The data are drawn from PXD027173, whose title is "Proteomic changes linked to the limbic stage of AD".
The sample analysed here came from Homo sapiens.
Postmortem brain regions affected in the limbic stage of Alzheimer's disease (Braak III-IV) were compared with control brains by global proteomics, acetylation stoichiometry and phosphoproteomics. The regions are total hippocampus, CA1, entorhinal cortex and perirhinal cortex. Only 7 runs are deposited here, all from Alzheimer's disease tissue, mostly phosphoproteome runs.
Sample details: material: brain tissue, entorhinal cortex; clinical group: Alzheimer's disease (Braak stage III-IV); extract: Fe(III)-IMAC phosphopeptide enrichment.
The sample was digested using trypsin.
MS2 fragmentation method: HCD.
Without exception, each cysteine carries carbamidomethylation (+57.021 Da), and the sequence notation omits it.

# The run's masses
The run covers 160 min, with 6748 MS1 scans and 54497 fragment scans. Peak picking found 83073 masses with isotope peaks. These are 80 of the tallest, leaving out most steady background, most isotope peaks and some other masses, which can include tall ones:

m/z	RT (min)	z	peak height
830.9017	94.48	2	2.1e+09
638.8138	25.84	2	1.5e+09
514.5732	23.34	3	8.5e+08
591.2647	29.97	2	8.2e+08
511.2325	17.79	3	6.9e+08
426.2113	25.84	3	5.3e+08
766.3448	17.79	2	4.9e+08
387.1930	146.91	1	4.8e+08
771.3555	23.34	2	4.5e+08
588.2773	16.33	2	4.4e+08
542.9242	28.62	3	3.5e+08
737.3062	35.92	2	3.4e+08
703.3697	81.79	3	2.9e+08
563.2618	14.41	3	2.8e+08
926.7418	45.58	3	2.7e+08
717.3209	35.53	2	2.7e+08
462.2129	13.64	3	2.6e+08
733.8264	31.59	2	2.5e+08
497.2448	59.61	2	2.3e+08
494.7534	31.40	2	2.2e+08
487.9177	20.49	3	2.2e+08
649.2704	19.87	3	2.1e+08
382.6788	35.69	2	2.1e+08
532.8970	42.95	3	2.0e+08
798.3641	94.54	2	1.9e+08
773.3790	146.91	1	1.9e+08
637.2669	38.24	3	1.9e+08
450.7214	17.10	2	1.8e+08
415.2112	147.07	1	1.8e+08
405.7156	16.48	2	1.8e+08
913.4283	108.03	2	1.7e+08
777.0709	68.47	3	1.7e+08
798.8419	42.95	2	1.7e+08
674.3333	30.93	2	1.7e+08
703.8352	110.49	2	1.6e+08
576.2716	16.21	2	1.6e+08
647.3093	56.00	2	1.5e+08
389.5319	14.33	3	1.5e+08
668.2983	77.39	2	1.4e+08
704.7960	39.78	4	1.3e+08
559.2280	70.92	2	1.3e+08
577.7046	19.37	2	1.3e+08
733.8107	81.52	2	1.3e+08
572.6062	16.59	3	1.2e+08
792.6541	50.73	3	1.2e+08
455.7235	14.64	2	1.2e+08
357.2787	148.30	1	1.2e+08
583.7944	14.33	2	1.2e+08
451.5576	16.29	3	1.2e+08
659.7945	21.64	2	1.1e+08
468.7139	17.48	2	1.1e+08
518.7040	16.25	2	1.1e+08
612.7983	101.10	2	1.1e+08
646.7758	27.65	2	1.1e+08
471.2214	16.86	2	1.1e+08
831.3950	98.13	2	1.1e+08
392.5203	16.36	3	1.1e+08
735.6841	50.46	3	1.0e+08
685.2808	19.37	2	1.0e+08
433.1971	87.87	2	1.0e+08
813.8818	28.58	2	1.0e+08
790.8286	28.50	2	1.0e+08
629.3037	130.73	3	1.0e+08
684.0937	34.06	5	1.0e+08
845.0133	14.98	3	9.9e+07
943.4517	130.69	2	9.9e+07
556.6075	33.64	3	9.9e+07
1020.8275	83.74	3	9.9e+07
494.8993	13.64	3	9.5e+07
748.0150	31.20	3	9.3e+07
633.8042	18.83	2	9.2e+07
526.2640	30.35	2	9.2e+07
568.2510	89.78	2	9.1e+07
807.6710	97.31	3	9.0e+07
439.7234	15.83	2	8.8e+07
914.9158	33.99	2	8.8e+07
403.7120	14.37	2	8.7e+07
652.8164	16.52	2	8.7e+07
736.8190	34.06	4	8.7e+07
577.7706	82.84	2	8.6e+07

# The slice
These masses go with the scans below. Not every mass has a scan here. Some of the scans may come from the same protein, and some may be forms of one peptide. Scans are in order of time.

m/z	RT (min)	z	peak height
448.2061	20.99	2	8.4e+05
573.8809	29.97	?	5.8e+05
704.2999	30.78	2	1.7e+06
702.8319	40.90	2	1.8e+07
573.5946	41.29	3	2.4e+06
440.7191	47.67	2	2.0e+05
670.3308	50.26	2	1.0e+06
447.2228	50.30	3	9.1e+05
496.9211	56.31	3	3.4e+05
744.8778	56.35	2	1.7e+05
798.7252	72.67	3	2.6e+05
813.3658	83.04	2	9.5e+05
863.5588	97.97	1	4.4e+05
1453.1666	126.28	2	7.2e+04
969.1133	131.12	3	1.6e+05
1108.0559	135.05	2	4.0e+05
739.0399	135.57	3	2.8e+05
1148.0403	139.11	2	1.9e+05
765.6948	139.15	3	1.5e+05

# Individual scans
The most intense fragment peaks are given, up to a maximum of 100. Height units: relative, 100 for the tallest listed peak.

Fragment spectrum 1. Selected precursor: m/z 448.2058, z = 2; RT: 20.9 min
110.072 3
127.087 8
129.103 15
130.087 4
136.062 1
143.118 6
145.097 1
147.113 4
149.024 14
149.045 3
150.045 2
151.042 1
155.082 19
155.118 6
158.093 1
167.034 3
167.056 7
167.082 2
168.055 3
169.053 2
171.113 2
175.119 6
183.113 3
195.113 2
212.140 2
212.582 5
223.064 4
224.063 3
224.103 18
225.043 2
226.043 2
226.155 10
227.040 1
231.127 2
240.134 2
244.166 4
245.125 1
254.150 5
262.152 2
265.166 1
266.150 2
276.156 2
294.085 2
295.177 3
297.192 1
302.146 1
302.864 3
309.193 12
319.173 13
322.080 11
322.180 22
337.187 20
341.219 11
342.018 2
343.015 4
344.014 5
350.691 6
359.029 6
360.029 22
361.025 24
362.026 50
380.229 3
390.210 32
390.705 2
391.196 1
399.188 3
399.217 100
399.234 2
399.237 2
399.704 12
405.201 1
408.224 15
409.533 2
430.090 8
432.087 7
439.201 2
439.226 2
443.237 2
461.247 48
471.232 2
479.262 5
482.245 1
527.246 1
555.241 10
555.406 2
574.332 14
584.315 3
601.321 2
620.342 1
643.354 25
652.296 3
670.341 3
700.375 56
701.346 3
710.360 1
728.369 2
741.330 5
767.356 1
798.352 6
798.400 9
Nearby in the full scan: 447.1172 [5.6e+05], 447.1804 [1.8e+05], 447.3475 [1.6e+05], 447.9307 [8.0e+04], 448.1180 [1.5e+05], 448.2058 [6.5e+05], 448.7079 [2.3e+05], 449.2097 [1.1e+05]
Interpreted peaks: y1 +R = 175.119, y2 +S = 262.152, y3 +G = 319.173, y4 +A = 390.210, y5 +A = 461.247, y5++ = 231.127, y6 +L = 574.332, y7 +S[Phospho] = 741.330, y8 +G = 798.352, b2 +PG = 155.082, b3 +S[Phospho] = 322.080, y1-NH3 = 158.093, y2-NH3 = 245.125, y3-NH3 = 302.146, y5-H2O = 443.237, y7-H3PO4 = 643.354, y7-H3PO4++ = 322.180, y8-H3PO4 = 700.375, y8-H3PO4++ = 350.691, b3-H3PO4 = 224.103, b4-H3PO4 = 337.187, b5-H3PO4 = 408.224, b6-H3PO4 = 479.262, a2 = 127.087, a3 = 294.085, precursor-H3PO4++ = 399.217, precursor-H2O++ = 439.201
Assignment: PGS[Phospho]LAAGSR [confident, 99%]

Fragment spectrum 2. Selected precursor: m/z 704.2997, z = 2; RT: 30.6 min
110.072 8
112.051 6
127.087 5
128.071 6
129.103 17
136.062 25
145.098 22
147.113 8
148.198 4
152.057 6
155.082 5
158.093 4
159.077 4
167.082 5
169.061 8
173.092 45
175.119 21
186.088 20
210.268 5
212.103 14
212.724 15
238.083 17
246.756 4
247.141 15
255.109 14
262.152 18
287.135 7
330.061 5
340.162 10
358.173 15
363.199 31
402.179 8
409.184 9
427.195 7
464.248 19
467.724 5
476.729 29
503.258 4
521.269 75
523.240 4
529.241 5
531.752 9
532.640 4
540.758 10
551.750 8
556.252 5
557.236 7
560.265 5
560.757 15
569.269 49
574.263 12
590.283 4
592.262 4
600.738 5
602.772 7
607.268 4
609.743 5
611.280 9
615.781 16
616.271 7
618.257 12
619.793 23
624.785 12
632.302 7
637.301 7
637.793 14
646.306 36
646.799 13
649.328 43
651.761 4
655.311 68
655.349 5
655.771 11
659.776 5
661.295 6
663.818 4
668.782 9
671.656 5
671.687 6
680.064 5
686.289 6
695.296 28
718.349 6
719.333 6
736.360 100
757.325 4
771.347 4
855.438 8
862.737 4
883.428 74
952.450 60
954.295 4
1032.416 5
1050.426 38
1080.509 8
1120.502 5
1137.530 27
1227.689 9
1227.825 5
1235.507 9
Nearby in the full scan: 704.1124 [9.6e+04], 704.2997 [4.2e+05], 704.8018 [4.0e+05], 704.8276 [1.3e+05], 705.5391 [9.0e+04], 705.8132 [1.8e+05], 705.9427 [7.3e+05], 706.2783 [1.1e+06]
Interpreted peaks: y1 +R = 175.119, y2 +S = 262.152, y3 +T = 363.199, y4 +T = 464.248, y5 +G = 521.269, y6 +Q = 649.328, y7 +S = 736.360, y8 +F = 883.428, y9 +S[Phospho] = 1050.426, y11 +GQ = 1235.507, y11++ = 618.257, y12++ +T = 668.782, b2 +AT = 173.092, b4 +GQ = 358.173, y1-NH3 = 158.093, y5-H2O = 503.258, y6-NH3 = 632.302, y7-H2O = 718.349, y7-NH3 = 719.333, y9-H3PO4 = 952.450, y9-H2O = 1032.416, y9-H3PO4++ = 476.729, y10-H3PO4 = 1080.509, y10-H3PO4++ = 540.758, y11-H3PO4 = 1137.530, y11-H3PO4++ = 569.269, y11-NH3++ = 609.743, y12-H3PO4++ = 619.793, y12-H2O++ = 659.776, b2-H2O = 155.082, b3-H2O = 212.103, b4-H2O = 340.162, b5-H3PO4 = 427.195, b6-H3PO4 = 574.263, b7-H3PO4 = 661.295, a2 = 145.098, precursor-H3PO4++ = 655.311, precursor-H2O++ = 695.296, internal-TG = 159.077, internal-GQ = 186.088, internal-TGQ = 287.135
Assignment: ATGQS[Phospho]FSQGTTSR [confident, 99%]

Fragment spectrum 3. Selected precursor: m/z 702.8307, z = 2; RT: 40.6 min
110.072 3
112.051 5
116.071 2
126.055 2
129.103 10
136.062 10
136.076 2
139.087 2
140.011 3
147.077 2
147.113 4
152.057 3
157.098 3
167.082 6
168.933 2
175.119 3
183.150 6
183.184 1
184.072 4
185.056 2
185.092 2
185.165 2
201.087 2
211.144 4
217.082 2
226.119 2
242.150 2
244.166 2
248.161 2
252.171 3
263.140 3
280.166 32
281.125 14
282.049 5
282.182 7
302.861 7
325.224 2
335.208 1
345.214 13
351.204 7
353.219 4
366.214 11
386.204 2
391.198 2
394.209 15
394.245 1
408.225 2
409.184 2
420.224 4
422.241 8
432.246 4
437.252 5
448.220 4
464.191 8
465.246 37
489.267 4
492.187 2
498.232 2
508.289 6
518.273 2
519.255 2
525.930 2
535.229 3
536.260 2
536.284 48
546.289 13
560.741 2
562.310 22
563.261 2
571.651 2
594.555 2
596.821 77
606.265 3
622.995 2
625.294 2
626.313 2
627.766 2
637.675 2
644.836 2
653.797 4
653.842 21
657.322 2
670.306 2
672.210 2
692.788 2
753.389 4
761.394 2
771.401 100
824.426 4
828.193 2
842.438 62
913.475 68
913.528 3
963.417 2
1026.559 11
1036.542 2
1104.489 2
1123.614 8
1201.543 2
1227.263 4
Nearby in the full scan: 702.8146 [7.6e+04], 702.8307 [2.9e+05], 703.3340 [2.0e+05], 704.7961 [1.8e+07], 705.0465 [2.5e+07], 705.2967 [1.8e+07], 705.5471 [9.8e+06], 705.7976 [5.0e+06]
Interpreted peaks: y1 +K = 147.113, y2 +T = 248.161, y3 +P = 345.214, y4 +S = 432.246, y5 +G = 489.267, y6 +G = 546.289, y8 +PQ = 771.401, y8++ = 386.204, y9 +A = 842.438, y10 +A = 913.475, y11 +L = 1026.559, y12 +P = 1123.614, y12++ = 562.310, b3 +GGS[Phospho] = 282.049, b5 +PL = 492.187, y1-H2O = 129.103, y7-NH3 = 657.322, y8-H2O = 753.389, y9-H2O = 824.426, y13-H3PO4++ = 596.821, b3-H3PO4 = 184.072, b4-H3PO4 = 281.125, b5-H3PO4 = 394.209, b6-H3PO4 = 465.246, b7-H3PO4 = 536.284, b9-H3PO4 = 761.394, a5 = 464.191, precursor-H3PO4++ = 653.842, internal-SP-CO = 157.098, internal-SP-H2O = 167.082, internal-PL-CO = 183.150, internal-SP = 185.092, internal-PL = 211.144, internal-PQ = 226.119, internal-PLA = 282.182, internal-PLAA = 353.219
Assignment: GGS[Phospho]PLAAPQGGSPTK [confident, 99%]

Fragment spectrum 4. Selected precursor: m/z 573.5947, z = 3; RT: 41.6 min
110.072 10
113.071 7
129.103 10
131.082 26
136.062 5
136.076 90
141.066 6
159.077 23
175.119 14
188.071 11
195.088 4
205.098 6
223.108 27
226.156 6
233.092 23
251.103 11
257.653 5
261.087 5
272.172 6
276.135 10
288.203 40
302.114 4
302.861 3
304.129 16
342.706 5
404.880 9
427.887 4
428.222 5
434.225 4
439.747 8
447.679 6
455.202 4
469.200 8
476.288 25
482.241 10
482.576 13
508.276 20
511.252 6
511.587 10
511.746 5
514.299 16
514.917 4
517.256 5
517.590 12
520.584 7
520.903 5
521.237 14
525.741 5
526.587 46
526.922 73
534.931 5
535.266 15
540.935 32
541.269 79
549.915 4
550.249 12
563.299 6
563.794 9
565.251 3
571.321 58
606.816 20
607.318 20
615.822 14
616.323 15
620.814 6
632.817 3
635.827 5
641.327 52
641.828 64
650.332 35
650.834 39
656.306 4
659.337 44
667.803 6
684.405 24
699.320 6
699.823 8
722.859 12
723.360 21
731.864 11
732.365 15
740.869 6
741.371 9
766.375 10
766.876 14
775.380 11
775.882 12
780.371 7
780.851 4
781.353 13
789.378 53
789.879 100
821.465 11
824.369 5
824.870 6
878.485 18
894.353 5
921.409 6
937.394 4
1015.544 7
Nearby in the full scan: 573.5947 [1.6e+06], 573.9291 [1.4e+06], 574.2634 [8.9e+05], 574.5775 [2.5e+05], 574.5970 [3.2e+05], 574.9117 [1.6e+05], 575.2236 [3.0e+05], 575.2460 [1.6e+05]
Interpreted peaks: y1 +R = 175.119, y2 +L = 288.203, y4 +PE = 514.299, y4++ = 257.653, y5 +G = 571.321, y6 +L = 684.405, y6++ = 342.706, y7 +H = 821.465, y8 +G = 878.485, y8++ = 439.747, y9 +H = 1015.544, y9++ = 508.276, y12++ +SS[Phospho]Q = 699.320, y13++ +Y = 780.851, y13+++ = 520.903, y14++ +S = 824.369, y14+++ = 549.915, b2 +AS = 159.077, y10-H2O++ = 563.299, y10-NH3++ = 563.794, y11-H3PO4++ = 606.816, y12-H3PO4++ = 650.332, y13-H3PO4++ = 731.864, y14-H3PO4++ = 775.380, b2-H2O = 141.066, b3-H2O = 304.129, b9-H3PO4 = 937.394, b9-H3PO4++ = 469.200, b10-H3PO4++ = 525.741, a2 = 131.082, precursor-H3PO4+++ = 540.935, immonium H = 110.072, immonium Y = 136.076, y11-H3PO4++ M+1 = 607.318, y12-H3PO4++ M+1 = 650.834, y12++ M+1 = 699.823, y13-H3PO4++ M+1 = 732.365, y14-H3PO4++ M+1 = 775.882, y14++ M+1 = 824.870
Assignment: ASYSS[Phospho]QHGHLGPELR [tentative, 50%]; alternatively ASYS[Phospho]SQHGHLGPELR [tentative, 50%]
The doubt is over which residue is modified.

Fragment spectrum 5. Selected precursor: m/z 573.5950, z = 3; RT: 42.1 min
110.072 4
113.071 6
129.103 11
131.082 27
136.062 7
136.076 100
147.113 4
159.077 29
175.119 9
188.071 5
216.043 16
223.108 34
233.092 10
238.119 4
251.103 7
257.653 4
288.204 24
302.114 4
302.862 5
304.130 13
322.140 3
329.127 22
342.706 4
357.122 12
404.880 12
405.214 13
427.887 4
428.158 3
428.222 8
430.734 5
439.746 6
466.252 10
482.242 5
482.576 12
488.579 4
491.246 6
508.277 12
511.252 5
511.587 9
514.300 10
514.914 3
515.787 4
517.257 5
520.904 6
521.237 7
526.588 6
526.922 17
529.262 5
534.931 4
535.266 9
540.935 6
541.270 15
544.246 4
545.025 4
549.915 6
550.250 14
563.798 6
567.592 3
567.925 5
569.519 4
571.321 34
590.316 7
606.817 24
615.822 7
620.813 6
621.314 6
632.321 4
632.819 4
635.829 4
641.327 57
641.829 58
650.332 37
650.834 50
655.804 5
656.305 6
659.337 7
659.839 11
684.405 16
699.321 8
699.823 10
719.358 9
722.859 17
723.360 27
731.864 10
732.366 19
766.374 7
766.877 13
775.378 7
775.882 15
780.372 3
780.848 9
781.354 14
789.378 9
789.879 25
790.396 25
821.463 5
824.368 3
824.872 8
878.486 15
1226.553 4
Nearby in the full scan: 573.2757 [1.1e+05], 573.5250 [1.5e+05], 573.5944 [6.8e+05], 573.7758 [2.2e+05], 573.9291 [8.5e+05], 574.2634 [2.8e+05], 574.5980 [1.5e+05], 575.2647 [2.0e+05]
Interpreted peaks: y1 +R = 175.119, y2 +L = 288.204, y4 +PE = 514.300, y4++ = 257.653, y5 +G = 571.321, y6 +L = 684.405, y6++ = 342.706, y7 +H = 821.463, y8 +G = 878.486, y8++ = 439.746, y9++ +H = 508.277, y11++ +S[Phospho]Q = 655.804, y12++ +S = 699.321, y13++ +Y = 780.848, y13+++ = 520.904, y14++ +S = 824.368, y14+++ = 549.915, b2 +AS = 159.077, b3 +Y = 322.140, y10-NH3++ = 563.798, y11-H3PO4++ = 606.817, y12-H3PO4++ = 650.332, y13-H3PO4++ = 731.864, y14-H3PO4++ = 775.378, b3-H2O = 304.130, a2 = 131.082, precursor-H3PO4+++ = 540.935, precursor-H2O+++ = 567.592, immonium H = 110.072, immonium Y = 136.076, y13+++ M+1 = 521.237, precursor-H2O+++ M+1 = 567.925, y12-H3PO4++ M+1 = 650.834, y11++ M+1 = 656.305, y12++ M+1 = 699.823, y13++ M+1 = 781.354
Assignment: ASYSS[Phospho]QHGHLGPELR [fairly confident, 95%]

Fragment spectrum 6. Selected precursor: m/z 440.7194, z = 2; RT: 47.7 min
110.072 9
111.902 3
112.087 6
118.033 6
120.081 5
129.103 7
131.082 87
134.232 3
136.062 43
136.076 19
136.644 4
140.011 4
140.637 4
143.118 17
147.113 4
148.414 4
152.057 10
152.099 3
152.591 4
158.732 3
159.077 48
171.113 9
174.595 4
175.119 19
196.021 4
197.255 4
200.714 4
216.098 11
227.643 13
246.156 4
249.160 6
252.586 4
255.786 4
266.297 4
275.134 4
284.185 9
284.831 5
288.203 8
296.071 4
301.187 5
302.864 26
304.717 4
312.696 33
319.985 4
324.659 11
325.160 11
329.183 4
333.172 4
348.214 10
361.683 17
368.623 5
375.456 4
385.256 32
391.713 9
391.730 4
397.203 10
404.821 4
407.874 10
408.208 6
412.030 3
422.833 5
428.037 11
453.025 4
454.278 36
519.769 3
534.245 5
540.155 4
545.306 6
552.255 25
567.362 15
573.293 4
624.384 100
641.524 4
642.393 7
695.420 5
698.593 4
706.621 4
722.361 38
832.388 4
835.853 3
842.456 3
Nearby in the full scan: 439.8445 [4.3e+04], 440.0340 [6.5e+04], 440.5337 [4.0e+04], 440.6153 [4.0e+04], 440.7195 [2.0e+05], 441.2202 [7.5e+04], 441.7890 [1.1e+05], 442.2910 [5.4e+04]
Interpreted peaks: y1 +R = 175.119, y2 +I = 288.203, y3 +P = 385.256, y4 +S[Phospho] = 552.255, y5++ +L = 333.172, y6 +G = 722.361, y6++ = 361.683, y7++ +A = 397.203, b2 +SA = 159.077, b3 +G = 216.098, b4 +L = 329.183, y4-H3PO4 = 454.278, y4-H2O = 534.245, y4-H3PO4++ = 227.643, y5-H3PO4 = 567.362, y5-H3PO4++ = 284.185, y5-NH3++ = 324.659, y6-H3PO4 = 624.384, y6-H3PO4++ = 312.696, y7-H3PO4 = 695.420, y7-H3PO4++ = 348.214, a2 = 131.082, a4 = 301.187, precursor-H3PO4++ = 391.730, internal-GL-CO = 143.118, internal-GL = 171.113, immonium R-NH3 = 112.087
Assignment: SAGLS[Phospho]PIR [confident, 99%]

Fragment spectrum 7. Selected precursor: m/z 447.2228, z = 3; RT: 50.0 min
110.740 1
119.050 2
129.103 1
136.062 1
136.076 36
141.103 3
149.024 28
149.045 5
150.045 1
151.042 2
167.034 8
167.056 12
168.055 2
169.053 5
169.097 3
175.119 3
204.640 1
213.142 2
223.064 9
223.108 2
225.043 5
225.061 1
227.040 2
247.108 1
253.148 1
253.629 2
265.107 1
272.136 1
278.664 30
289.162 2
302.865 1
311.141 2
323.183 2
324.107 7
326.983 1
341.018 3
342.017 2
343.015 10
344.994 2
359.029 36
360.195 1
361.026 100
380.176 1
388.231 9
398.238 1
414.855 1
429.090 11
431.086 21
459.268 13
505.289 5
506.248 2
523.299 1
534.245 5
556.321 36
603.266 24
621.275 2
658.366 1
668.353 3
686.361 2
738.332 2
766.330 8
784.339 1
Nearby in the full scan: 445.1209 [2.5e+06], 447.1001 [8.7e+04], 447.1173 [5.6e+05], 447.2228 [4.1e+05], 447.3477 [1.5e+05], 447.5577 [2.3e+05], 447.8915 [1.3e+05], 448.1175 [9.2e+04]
Interpreted peaks: y1 +R = 175.119, y2 +N = 289.162, y3 +V = 388.231, y4 +A = 459.268, y5 +P = 556.321, y5++ = 278.664, y6++ +Y = 360.195, b2 +RS[Phospho] = 324.107, b4 +PL = 534.245, b5 +S = 621.275, b5++ = 311.141, b6 +Y = 784.339, y2-NH3 = 272.136, b3-H3PO4 = 323.183, b5-H3PO4 = 523.299, b5-H2O = 603.266, b6-H3PO4 = 686.361, b6-H2O = 766.330, a4 = 506.248, immonium Y = 136.076
Assignment: RS[Phospho]PLSYPAVNR [confident, 99%]

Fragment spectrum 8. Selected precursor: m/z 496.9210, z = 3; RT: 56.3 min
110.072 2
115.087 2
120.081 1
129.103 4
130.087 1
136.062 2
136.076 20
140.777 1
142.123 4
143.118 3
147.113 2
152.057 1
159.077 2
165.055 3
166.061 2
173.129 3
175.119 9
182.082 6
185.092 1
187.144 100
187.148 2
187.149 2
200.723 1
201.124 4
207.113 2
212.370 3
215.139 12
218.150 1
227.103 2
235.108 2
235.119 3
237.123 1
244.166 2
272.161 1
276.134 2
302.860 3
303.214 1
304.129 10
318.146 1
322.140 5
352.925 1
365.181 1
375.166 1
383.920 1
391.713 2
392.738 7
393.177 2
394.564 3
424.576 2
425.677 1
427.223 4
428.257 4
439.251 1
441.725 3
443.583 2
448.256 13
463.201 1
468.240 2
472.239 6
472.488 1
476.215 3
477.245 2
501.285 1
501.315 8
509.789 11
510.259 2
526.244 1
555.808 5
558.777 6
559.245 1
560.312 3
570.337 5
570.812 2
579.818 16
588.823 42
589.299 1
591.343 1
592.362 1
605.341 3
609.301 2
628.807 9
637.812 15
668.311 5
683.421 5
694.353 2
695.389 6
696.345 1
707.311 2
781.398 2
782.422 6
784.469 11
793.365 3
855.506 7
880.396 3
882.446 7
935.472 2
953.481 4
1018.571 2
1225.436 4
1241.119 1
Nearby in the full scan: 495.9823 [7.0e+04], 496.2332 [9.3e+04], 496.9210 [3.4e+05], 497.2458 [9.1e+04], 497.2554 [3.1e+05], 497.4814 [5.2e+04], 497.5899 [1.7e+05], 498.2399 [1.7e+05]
Interpreted peaks: y1 +R = 175.119, y2 +K = 303.214, y4 +PT = 501.315, y5 +S[Phospho] = 668.311, y6 +L = 781.398, y7 +T = 882.446, y7++ = 441.725, y8 +A = 953.481, y8++ = 477.245, y9++ +Y = 558.777, y10++ +T = 609.301, y11++ +G = 637.812, y12++ +I = 694.353, b2 +TI = 215.139, b3 +G = 272.161, y5-H3PO4 = 570.337, y6-H3PO4 = 683.421, y7-H3PO4 = 784.469, y7-H3PO4++ = 392.738, y8-H3PO4 = 855.506, y8-H2O = 935.472, y8-H3PO4++ = 428.257, y8-H2O++ = 468.240, y9-H3PO4 = 1018.571, y9-H3PO4++ = 509.789, y10-H3PO4++ = 560.312, y11-H3PO4++ = 588.823, y11-H2O++ = 628.807, b6-H2O = 589.299, a2 = 187.144, a3 = 244.166, internal-GT = 159.077, internal-YA-CO = 207.113, internal-YA = 235.108, internal-GTY-H2O = 304.129, internal-GTY = 322.140, internal-GTYA = 393.177, immonium Y = 136.076
Assignment: TIGTYATLS[Phospho]PTKR [confident, 99%]

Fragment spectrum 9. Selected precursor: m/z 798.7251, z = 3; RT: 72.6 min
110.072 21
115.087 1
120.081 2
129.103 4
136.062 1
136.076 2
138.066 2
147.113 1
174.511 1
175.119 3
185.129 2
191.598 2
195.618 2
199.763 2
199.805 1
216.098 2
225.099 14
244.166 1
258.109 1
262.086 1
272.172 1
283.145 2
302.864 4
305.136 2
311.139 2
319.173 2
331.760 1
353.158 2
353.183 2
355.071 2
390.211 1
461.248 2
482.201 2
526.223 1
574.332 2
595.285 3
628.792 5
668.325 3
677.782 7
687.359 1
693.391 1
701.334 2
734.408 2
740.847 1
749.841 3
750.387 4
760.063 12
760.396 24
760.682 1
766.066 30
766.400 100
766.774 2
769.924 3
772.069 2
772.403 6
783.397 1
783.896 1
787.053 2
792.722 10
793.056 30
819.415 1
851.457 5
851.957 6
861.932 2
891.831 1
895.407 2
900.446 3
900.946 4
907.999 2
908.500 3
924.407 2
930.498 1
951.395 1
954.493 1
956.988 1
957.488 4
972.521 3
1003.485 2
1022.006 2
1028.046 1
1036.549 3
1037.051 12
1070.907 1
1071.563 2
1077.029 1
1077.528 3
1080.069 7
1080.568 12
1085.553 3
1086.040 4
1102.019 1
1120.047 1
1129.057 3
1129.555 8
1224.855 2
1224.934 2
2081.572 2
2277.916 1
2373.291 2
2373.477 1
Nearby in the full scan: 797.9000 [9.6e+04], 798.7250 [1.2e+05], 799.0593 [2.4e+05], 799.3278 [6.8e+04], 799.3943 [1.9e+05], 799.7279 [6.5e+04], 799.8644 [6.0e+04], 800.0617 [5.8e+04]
Relative to scan 1, this peptide measures about 1498.76 Da heavier. Recurring here: that scan's y1, y3, y4, y5 and y6.
Interpreted peaks: y1 +R = 175.119, y3 +GS = 319.173, y4 +A = 390.211, y5 +A = 461.248, y6 +L = 574.332, y9 +PGS[Phospho] = 895.407, y15++ = 783.397, y17++ +YA = 900.446, y18++ +L = 956.988, y21++ +SQE = 1129.057, b2 +HS = 225.099, b3 +Q = 353.158, b4 +E = 482.201, b5 +L = 595.285, b13++ = 750.387, y15-H3PO4++ = 734.408, y16-H3PO4++ = 769.924, y17-H3PO4++ = 851.457, y18-H3PO4++ = 907.999, y19-H3PO4++ = 972.521, y20-H3PO4++ = 1036.549, y20-NH3++ = 1077.029, y21-H3PO4++ = 1080.069, y21-H2O++ = 1120.047, b16-H3PO4++ = 861.932, b21-NH3++ = 1102.019, precursor-H3PO4+++ = 766.066, precursor-H2O+++ = 792.722, precursor-NH3+++ = 793.056, internal-AGS = 216.098, immonium H = 110.072, immonium Y = 136.076, y15++ M+1 = 783.896, y17-H3PO4++ M+1 = 851.957, y17++ M+1 = 900.946, y18-H3PO4++ M+1 = 908.500, y20-NH3++ M+1 = 1077.528, y21-H3PO4++ M+1 = 1080.568, y21++ M+1 = 1129.555
Assignment: HSQELYATATLQRPGS[Phospho]LAAGSR [confident, 98%]

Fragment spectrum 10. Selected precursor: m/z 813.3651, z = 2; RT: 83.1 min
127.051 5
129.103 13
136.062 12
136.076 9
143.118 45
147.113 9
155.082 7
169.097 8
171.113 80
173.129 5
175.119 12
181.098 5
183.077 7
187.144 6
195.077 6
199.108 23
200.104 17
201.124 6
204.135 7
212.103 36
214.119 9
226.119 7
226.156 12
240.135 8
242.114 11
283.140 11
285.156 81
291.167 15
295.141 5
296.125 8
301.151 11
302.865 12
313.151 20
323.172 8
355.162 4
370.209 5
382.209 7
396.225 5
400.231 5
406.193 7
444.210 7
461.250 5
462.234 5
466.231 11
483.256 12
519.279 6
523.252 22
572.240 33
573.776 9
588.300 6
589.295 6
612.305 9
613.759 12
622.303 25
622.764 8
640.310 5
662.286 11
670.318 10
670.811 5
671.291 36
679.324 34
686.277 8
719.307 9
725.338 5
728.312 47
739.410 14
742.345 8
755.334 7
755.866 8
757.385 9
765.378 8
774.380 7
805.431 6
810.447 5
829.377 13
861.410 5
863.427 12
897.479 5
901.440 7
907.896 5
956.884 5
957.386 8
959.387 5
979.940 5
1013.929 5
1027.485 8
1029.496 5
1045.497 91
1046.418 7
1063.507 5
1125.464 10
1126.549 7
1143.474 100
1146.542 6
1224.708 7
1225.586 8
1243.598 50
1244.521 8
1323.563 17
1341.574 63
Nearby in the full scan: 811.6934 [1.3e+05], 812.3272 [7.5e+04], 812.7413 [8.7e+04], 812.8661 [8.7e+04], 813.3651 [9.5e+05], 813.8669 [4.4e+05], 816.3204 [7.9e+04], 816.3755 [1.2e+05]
Interpreted peaks: y1 +K = 147.113, y2 +G = 204.135, y3 +S = 291.167, y4 +D = 406.193, y5 +L = 519.279, y6 +S[Phospho] = 686.277, y8 +SW = 959.387, y9 +S = 1046.418, y10 +P = 1143.474, y10++ = 572.240, y11 +T = 1244.521, y11++ = 622.764, y12 +P = 1341.574, y12++ = 671.291, y13++ +N = 728.312, b2 +AV = 171.113, b3 +N = 285.156, b4 +P = 382.209, b5 +T = 483.256, y1-H2O = 129.103, y6-H3PO4 = 588.300, y7-H3PO4 = 774.380, y8-H3PO4 = 861.410, y10-H3PO4 = 1045.497, y10-H2O = 1125.464, y10-H3PO4++ = 523.252, y11-H3PO4 = 1146.542, y11-H3PO4++ = 573.776, y11-H2O++ = 613.759, y12-H3PO4 = 1243.598, y12-H2O = 1323.563, y12-H3PO4++ = 622.303, y12-H2O++ = 662.286, y13-H3PO4++ = 679.324, y13-H2O++ = 719.307, b5-NH3 = 466.231, a2 = 143.118, internal-PT-H2O = 181.098, internal-PT = 199.108, internal-NP = 212.103, internal-VN = 214.119, internal-NPT-H2O = 295.141, internal-NPT = 313.151
Assignment: AVNPTPSSWS[Phospho]LDSGK [confident, 98%]

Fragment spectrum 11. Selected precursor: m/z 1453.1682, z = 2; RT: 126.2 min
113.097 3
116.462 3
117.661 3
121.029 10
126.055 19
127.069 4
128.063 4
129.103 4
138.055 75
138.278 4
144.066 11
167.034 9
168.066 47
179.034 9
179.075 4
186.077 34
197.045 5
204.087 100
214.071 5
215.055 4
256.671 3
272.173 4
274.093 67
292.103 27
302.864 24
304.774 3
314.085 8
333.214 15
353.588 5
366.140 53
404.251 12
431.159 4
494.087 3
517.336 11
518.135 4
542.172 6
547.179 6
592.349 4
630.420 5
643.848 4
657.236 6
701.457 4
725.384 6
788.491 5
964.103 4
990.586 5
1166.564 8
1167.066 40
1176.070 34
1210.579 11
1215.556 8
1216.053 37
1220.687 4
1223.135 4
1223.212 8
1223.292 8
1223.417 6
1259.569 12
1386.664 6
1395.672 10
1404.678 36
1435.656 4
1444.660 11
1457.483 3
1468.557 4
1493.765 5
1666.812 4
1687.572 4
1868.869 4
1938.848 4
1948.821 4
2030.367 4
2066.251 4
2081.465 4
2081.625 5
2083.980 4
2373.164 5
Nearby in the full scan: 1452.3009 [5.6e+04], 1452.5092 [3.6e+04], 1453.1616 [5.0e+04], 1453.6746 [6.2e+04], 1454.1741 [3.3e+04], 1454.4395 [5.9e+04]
Interpreted peaks: y3 +SVK = 333.214, y4 +A = 404.251, y5 +L = 517.336, y6 +I = 630.420, y7 +A = 701.457, y8 +S = 788.491, y10 +TT = 990.586, y12 +TE = 1220.687, y15 +GSE = 1493.765, y1-H2O = 129.103, y24-H2O++ = 1166.564, y24-NH3++ = 1167.066, y25-NH3++ = 1210.579, b8-H3PO4 = 725.384, precursor-NH3++ = 1444.660
Assignment: T[Phospho]SSLSPGLNTSN[Deamidated]GDGSETETTSAILASVK [tentative, 50%]; alternatively T[Phospho]SSLSPGLN[Deamidated]TSNGDGSETETTSAILASVK [doubtful, 15%]; alternatively TSSLS[Phospho]PGLNTSNGDGSETETTSAILASVK selected as M+1 [doubtful, 15%]

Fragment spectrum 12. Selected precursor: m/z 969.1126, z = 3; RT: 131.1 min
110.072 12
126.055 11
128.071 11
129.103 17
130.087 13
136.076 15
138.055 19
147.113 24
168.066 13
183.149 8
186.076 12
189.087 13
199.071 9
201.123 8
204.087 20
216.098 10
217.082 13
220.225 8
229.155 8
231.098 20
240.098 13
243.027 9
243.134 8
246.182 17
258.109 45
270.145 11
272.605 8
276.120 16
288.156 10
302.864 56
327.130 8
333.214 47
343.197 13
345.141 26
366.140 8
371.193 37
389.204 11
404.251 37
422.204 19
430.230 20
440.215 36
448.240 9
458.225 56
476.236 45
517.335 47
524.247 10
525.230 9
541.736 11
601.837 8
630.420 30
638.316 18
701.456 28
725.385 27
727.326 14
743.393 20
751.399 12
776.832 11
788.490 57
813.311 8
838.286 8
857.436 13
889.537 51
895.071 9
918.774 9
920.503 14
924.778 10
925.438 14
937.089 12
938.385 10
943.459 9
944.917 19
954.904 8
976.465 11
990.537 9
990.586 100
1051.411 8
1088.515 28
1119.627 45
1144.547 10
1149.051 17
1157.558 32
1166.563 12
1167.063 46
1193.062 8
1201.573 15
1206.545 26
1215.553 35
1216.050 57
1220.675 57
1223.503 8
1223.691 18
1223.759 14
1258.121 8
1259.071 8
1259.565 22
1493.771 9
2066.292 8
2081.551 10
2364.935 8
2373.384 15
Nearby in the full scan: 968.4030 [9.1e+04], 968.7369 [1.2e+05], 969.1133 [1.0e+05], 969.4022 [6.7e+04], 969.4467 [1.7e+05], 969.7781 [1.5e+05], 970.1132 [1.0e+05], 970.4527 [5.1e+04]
Interpreted peaks: y1 +K = 147.113, y2 +V = 246.182, y3 +S = 333.214, y4 +A = 404.251, y5 +L = 517.335, y6 +I = 630.420, y7 +A = 701.456, y8 +S = 788.490, y9 +T = 889.537, y10 +T = 990.586, y11 +E = 1119.627, y12 +T = 1220.675, y15 +GSE = 1493.771, y24++ = 1215.553, y25++ +S = 1259.071, b2 +TS = 189.087, b3 +S = 276.120, b4 +L = 389.204, b5 +S = 476.236, b8 +PGL = 743.393, b9 +N = 857.436, y1-H2O = 129.103, y1-NH3 = 130.087, y2-NH3 = 229.155, y12-H2O++ = 601.837, y19-H2O++ = 925.438, y24-H3PO4++ = 1166.563, y24-H2O++ = 1206.545, b3-H2O = 258.109, b4-H2O = 371.193, b5-H2O = 458.225, b8-H2O = 725.385, a5 = 448.240, internal-SE-H2O = 199.071, internal-SL = 201.123, internal-SE = 217.082, internal-ET = 231.098, internal-SSL-H2O = 270.145, internal-SSL = 288.156, y24++ M+1 = 1216.050, y25++ M+1 = 1259.565
Assignment: TSSLSPGLNT[Phospho]SN[Deamidated]GDGSETETTSAILASVK [fairly confident, 90%]

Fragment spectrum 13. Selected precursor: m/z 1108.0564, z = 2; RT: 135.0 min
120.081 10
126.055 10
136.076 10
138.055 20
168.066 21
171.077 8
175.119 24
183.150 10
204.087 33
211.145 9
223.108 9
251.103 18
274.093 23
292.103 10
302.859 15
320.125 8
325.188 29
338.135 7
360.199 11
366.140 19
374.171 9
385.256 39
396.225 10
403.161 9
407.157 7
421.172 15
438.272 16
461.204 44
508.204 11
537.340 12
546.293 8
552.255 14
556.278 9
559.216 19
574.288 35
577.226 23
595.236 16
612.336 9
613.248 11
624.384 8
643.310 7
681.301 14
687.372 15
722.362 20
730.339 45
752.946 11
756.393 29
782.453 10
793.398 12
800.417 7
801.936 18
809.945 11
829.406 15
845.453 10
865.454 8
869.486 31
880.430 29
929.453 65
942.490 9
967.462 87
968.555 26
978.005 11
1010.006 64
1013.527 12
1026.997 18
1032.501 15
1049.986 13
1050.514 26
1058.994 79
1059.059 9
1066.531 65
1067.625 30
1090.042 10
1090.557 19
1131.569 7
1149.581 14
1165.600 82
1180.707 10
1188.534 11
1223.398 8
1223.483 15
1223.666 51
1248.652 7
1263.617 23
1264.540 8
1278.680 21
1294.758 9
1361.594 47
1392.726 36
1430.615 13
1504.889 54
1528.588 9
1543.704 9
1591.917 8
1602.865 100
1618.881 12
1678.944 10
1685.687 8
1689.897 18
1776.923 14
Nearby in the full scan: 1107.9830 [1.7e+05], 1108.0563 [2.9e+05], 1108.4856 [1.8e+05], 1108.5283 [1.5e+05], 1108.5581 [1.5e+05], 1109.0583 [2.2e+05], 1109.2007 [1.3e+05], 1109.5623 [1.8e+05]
Relative to scan 6, this peptide measures about 1334.67 Da heavier. Recurring here: that scan's y1, y3, y4 and y6.
Interpreted peaks: y1 +R = 175.119, y3 +PI = 385.256, y4 +S[Phospho] = 552.255, y6 +GL = 722.362, y7 +A = 793.398, y8 +S = 880.430, y9 +S = 967.462, y10 +V = 1066.531, y11 +V = 1165.600, y12 +I = 1278.680, y13 +N = 1392.726, y15 +PI = 1602.865, y15++ = 801.936, y16 +S = 1689.897, y16++ = 845.453, y17 +S = 1776.923, b2 +SY = 251.103, b3 +S = 338.135, b6 +TSS = 613.248, b10 = 1050.514, b11 +V = 1149.581, b12 +V = 1248.652, y6-H3PO4 = 624.384, y8-H3PO4 = 782.453, y9-H3PO4 = 869.486, y10-H3PO4 = 968.555, y11-H3PO4 = 1067.625, y12-H3PO4 = 1180.707, y13-H3PO4 = 1294.758, y15-H3PO4 = 1504.889, y15-H3PO4++ = 752.946, y16-H3PO4 = 1591.917, y17-H3PO4 = 1678.944, b3-H2O = 320.125, b4-H2O = 421.172, b5-H2O = 508.204, b6-H2O = 595.236, b10-H2O = 1032.501, b11-H2O = 1131.569, a2 = 223.108, precursor-H3PO4++ = 1059.059, internal-PI-CO = 183.150, internal-PI = 211.145, internal-PIN = 325.188, internal-PINI = 438.272, internal-PINIV = 537.340, immonium Y = 136.076
Assignment: SYSTSSPINIVVSSAGLS[Phospho]PIR [confident, 99%]

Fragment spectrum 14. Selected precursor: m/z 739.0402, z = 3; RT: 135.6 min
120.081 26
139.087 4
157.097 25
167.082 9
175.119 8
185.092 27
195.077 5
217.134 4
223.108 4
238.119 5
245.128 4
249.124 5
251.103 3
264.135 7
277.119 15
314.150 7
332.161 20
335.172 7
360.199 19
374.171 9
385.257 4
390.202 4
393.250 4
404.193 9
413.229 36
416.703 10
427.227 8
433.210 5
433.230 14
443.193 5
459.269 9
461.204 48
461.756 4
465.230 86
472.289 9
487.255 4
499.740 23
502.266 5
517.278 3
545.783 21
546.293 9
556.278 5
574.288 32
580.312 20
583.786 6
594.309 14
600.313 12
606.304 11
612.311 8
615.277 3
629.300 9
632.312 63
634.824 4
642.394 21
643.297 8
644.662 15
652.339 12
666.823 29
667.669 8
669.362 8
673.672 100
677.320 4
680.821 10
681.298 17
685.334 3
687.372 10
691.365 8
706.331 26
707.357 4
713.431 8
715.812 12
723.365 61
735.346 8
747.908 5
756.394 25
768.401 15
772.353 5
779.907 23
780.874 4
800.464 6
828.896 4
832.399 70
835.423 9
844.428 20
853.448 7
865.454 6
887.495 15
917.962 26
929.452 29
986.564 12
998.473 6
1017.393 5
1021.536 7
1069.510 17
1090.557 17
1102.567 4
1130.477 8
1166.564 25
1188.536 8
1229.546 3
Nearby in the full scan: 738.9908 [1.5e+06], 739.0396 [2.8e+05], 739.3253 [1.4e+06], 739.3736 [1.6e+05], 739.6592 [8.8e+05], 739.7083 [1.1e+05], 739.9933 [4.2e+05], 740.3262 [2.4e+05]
Interpreted peaks: y1 +R = 175.119, y3 +PI = 385.257, y4 +S = 472.289, y6 +GL = 642.394, y7 +A = 713.431, y8 +S = 800.464, y9 +S = 887.495, y10 +V = 986.564, b9 = 1017.393, b10 +I = 1130.477, b11 +V = 1229.546
Assignment: SY[Phospho]STSSPINIVVSSAGLSPIR [tentative, 40%]; alternatively SYSTSS[Phospho]PINIVVSSAGLSPIR [doubtful, 20%]; alternatively SYSTS[Phospho]SPINIVVSSAGLSPIR [doubtful, 10%]; alternatively SYS[Phospho]TSSPINIVVSSAGLSPIR [doubtful, 5%]
The doubt is over which residue is modified.

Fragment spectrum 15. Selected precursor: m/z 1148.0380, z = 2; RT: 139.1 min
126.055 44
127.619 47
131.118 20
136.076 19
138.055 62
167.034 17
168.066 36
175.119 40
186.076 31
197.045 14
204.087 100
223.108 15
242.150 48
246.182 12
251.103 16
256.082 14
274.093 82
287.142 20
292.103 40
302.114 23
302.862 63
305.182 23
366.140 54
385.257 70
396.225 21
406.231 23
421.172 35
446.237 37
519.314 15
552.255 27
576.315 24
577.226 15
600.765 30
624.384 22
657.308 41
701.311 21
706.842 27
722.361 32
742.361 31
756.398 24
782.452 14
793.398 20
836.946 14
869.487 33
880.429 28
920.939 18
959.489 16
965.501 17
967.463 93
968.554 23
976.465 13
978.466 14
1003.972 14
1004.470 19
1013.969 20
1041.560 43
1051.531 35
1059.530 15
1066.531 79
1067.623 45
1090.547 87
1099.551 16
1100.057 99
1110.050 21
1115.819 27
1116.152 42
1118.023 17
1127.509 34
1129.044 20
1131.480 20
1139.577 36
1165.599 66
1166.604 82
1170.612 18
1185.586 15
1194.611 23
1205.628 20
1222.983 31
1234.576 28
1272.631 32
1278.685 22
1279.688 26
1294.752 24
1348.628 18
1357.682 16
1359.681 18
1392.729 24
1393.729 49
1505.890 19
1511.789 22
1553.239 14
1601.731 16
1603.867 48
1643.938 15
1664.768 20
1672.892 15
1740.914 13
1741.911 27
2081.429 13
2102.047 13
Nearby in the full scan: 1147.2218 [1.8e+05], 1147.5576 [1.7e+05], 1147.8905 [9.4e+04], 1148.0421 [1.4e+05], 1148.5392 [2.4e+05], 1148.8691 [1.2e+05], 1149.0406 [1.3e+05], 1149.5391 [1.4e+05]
Interpreted peaks: y1 +R = 175.119, y3 +PI = 385.257, y4 +S[Phospho] = 552.255, y6 +GL = 722.361, y7 +A = 793.398, y8 +S = 880.429, y9 +S = 967.463, y10 +V = 1066.531, y11 +V = 1165.599, y12 +I = 1278.685, y13 +N = 1392.729, b2 +SY = 251.103, y6-H3PO4 = 624.384, y8-H3PO4 = 782.452, y9-H3PO4 = 869.487, y10-H3PO4 = 968.554, y11-H3PO4 = 1067.623, y13-H3PO4 = 1294.752, b4-H2O = 421.172, a2 = 223.108, internal-AGL = 242.150, immonium Y = 136.076, y11 M+1 = 1166.604, y12 M+1 = 1279.688
Assignment: SYSTSS[Phospho]PINIVVSSAGLS[Phospho]PIR [tentative, 40%]; alternatively SYS[Phospho]TSSPINIVVSSAGLS[Phospho]PIR [doubtful, 25%]; alternatively SYSTS[Phospho]SPINIVVSSAGLS[Phospho]PIR [doubtful, 20%]; alternatively SYST[Phospho]SSPINIVVSSAGLS[Phospho]PIR [doubtful, 10%]
The doubt is over which residue is modified.

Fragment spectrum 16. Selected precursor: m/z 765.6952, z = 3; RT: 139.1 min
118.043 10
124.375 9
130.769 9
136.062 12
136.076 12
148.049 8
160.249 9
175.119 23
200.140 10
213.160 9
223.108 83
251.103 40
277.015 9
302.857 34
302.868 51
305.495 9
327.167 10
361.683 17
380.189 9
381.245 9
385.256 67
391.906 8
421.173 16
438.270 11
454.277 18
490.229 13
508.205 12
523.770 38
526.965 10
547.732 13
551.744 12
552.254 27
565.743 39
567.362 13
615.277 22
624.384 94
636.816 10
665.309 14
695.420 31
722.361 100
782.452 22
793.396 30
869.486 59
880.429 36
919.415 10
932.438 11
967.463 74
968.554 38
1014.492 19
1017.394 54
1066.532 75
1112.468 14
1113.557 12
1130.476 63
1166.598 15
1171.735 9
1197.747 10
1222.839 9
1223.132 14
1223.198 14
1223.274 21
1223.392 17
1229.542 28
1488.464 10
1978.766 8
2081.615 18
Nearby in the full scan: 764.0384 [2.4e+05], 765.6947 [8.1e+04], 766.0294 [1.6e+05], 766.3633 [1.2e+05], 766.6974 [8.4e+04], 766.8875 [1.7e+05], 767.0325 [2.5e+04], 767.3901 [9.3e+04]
Relative to scan 13, the neutral mass is about 79.97 Da heavier. Shared peaks include that scan's y1, y3, y4, y6, y7, y8, y9 and y10. Shifted by that mass: scan 13's b10 to 1130.476, b11 to 1229.542.
Interpreted peaks: y1 +R = 175.119, y3 +PI = 385.256, y4 +S[Phospho] = 552.254, y6 +GL = 722.361, y6++ = 361.683, y7 +A = 793.396, y8 +S = 880.429, y9 +S = 967.463, y10 +V = 1066.532, b2 +SY = 251.103, b9 = 1017.394, b10 +I = 1130.476, b11 +V = 1229.542, y4-H3PO4 = 454.277, y5-H3PO4 = 567.362, y6-H3PO4 = 624.384, y7-H3PO4 = 695.420, y8-H3PO4 = 782.452, y9-H3PO4 = 869.486, y10-H3PO4 = 968.554, b4-H2O = 421.173, b5-H2O = 508.205, b9-H3PO4 = 919.415, b10-H2O = 1112.468, a2 = 223.108, internal-IV = 213.160, internal-PINI = 438.270, immonium Y = 136.076
Assignment: SYSTSS[Phospho]PINIVVSSAGLS[Phospho]PIR [tentative, 50%]; alternatively SYS[Phospho]TSSPINIVVSSAGLS[Phospho]PIR [doubtful, 20%]; alternatively SYSTS[Phospho]SPINIVVSSAGLS[Phospho]PIR [doubtful, 15%]; alternatively SYST[Phospho]SSPINIVVSSAGLS[Phospho]PIR [doubtful, 10%]
The doubt is over which residue is modified.

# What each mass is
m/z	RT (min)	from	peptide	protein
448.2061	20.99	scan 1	PGS[Phospho]LAAGSR	CTNND2
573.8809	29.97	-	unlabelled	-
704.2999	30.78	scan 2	ATGQS[Phospho]FSQGTTSR	CTNND2
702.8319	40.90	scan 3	GGS[Phospho]PLAAPQGGSPTK	CTNND2
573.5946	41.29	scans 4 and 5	ASYSS[Phospho]QHGHLGPELR	CTNND2
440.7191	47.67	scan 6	SAGLS[Phospho]PIR	CTNND2
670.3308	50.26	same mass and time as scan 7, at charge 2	RS[Phospho]PLSYPAVNR	DOCK4
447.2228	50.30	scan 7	RS[Phospho]PLSYPAVNR	DOCK4
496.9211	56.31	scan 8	TIGTYATLS[Phospho]PTKR	CTNND2
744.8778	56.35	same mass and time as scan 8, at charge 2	TIGTYATLS[Phospho]PTKR	CTNND2
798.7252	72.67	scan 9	HSQELYATATLQRPGS[Phospho]LAAGSR	CTNND2
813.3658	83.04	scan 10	AVNPTPSSWS[Phospho]LDSGK	DOCK4
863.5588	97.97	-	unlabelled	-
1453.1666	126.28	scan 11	T[Phospho]SSLSPGLNTSN[Deamidated]GDGSETETTSAILASVK (modification uncertain)	CTNND2
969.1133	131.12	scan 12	TSSLSPGLNT[Phospho]SN[Deamidated]GDGSETETTSAILASVK	CTNND2
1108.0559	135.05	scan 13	SYSTSSPINIVVSSAGLS[Phospho]PIR	CTNND2
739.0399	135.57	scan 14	SY[Phospho]STSSPINIVVSSAGLSPIR (only a guess)	CTNND2, if the peptide is right
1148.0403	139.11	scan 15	SYSTSS[Phospho]PINIVVSSAGLS[Phospho]PIR (site uncertain)	CTNND2
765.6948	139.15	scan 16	SYSTSS[Phospho]PINIVVSSAGLS[Phospho]PIR (site uncertain)	CTNND2

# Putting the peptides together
- Scans 1, 2, 3, 4, 5, 6, 8, 9, 11, 12, 13, 15 and 16: 9 peptides of Catenin delta-2 (CTNND2, Q9UQB3). These scans cover residues 28-56, 197-209, 265-279, 310-330, 352-364 and 375-411 of its 1225 residues. Scan 14 may belong here too.
- Scans 7 and 10: 2 peptides of Dedicator of cytokinesis protein 4 (DOCK4, Q8N1I0). These scans cover residues 1630-1640 and 1760-1774 of its 1966 residues.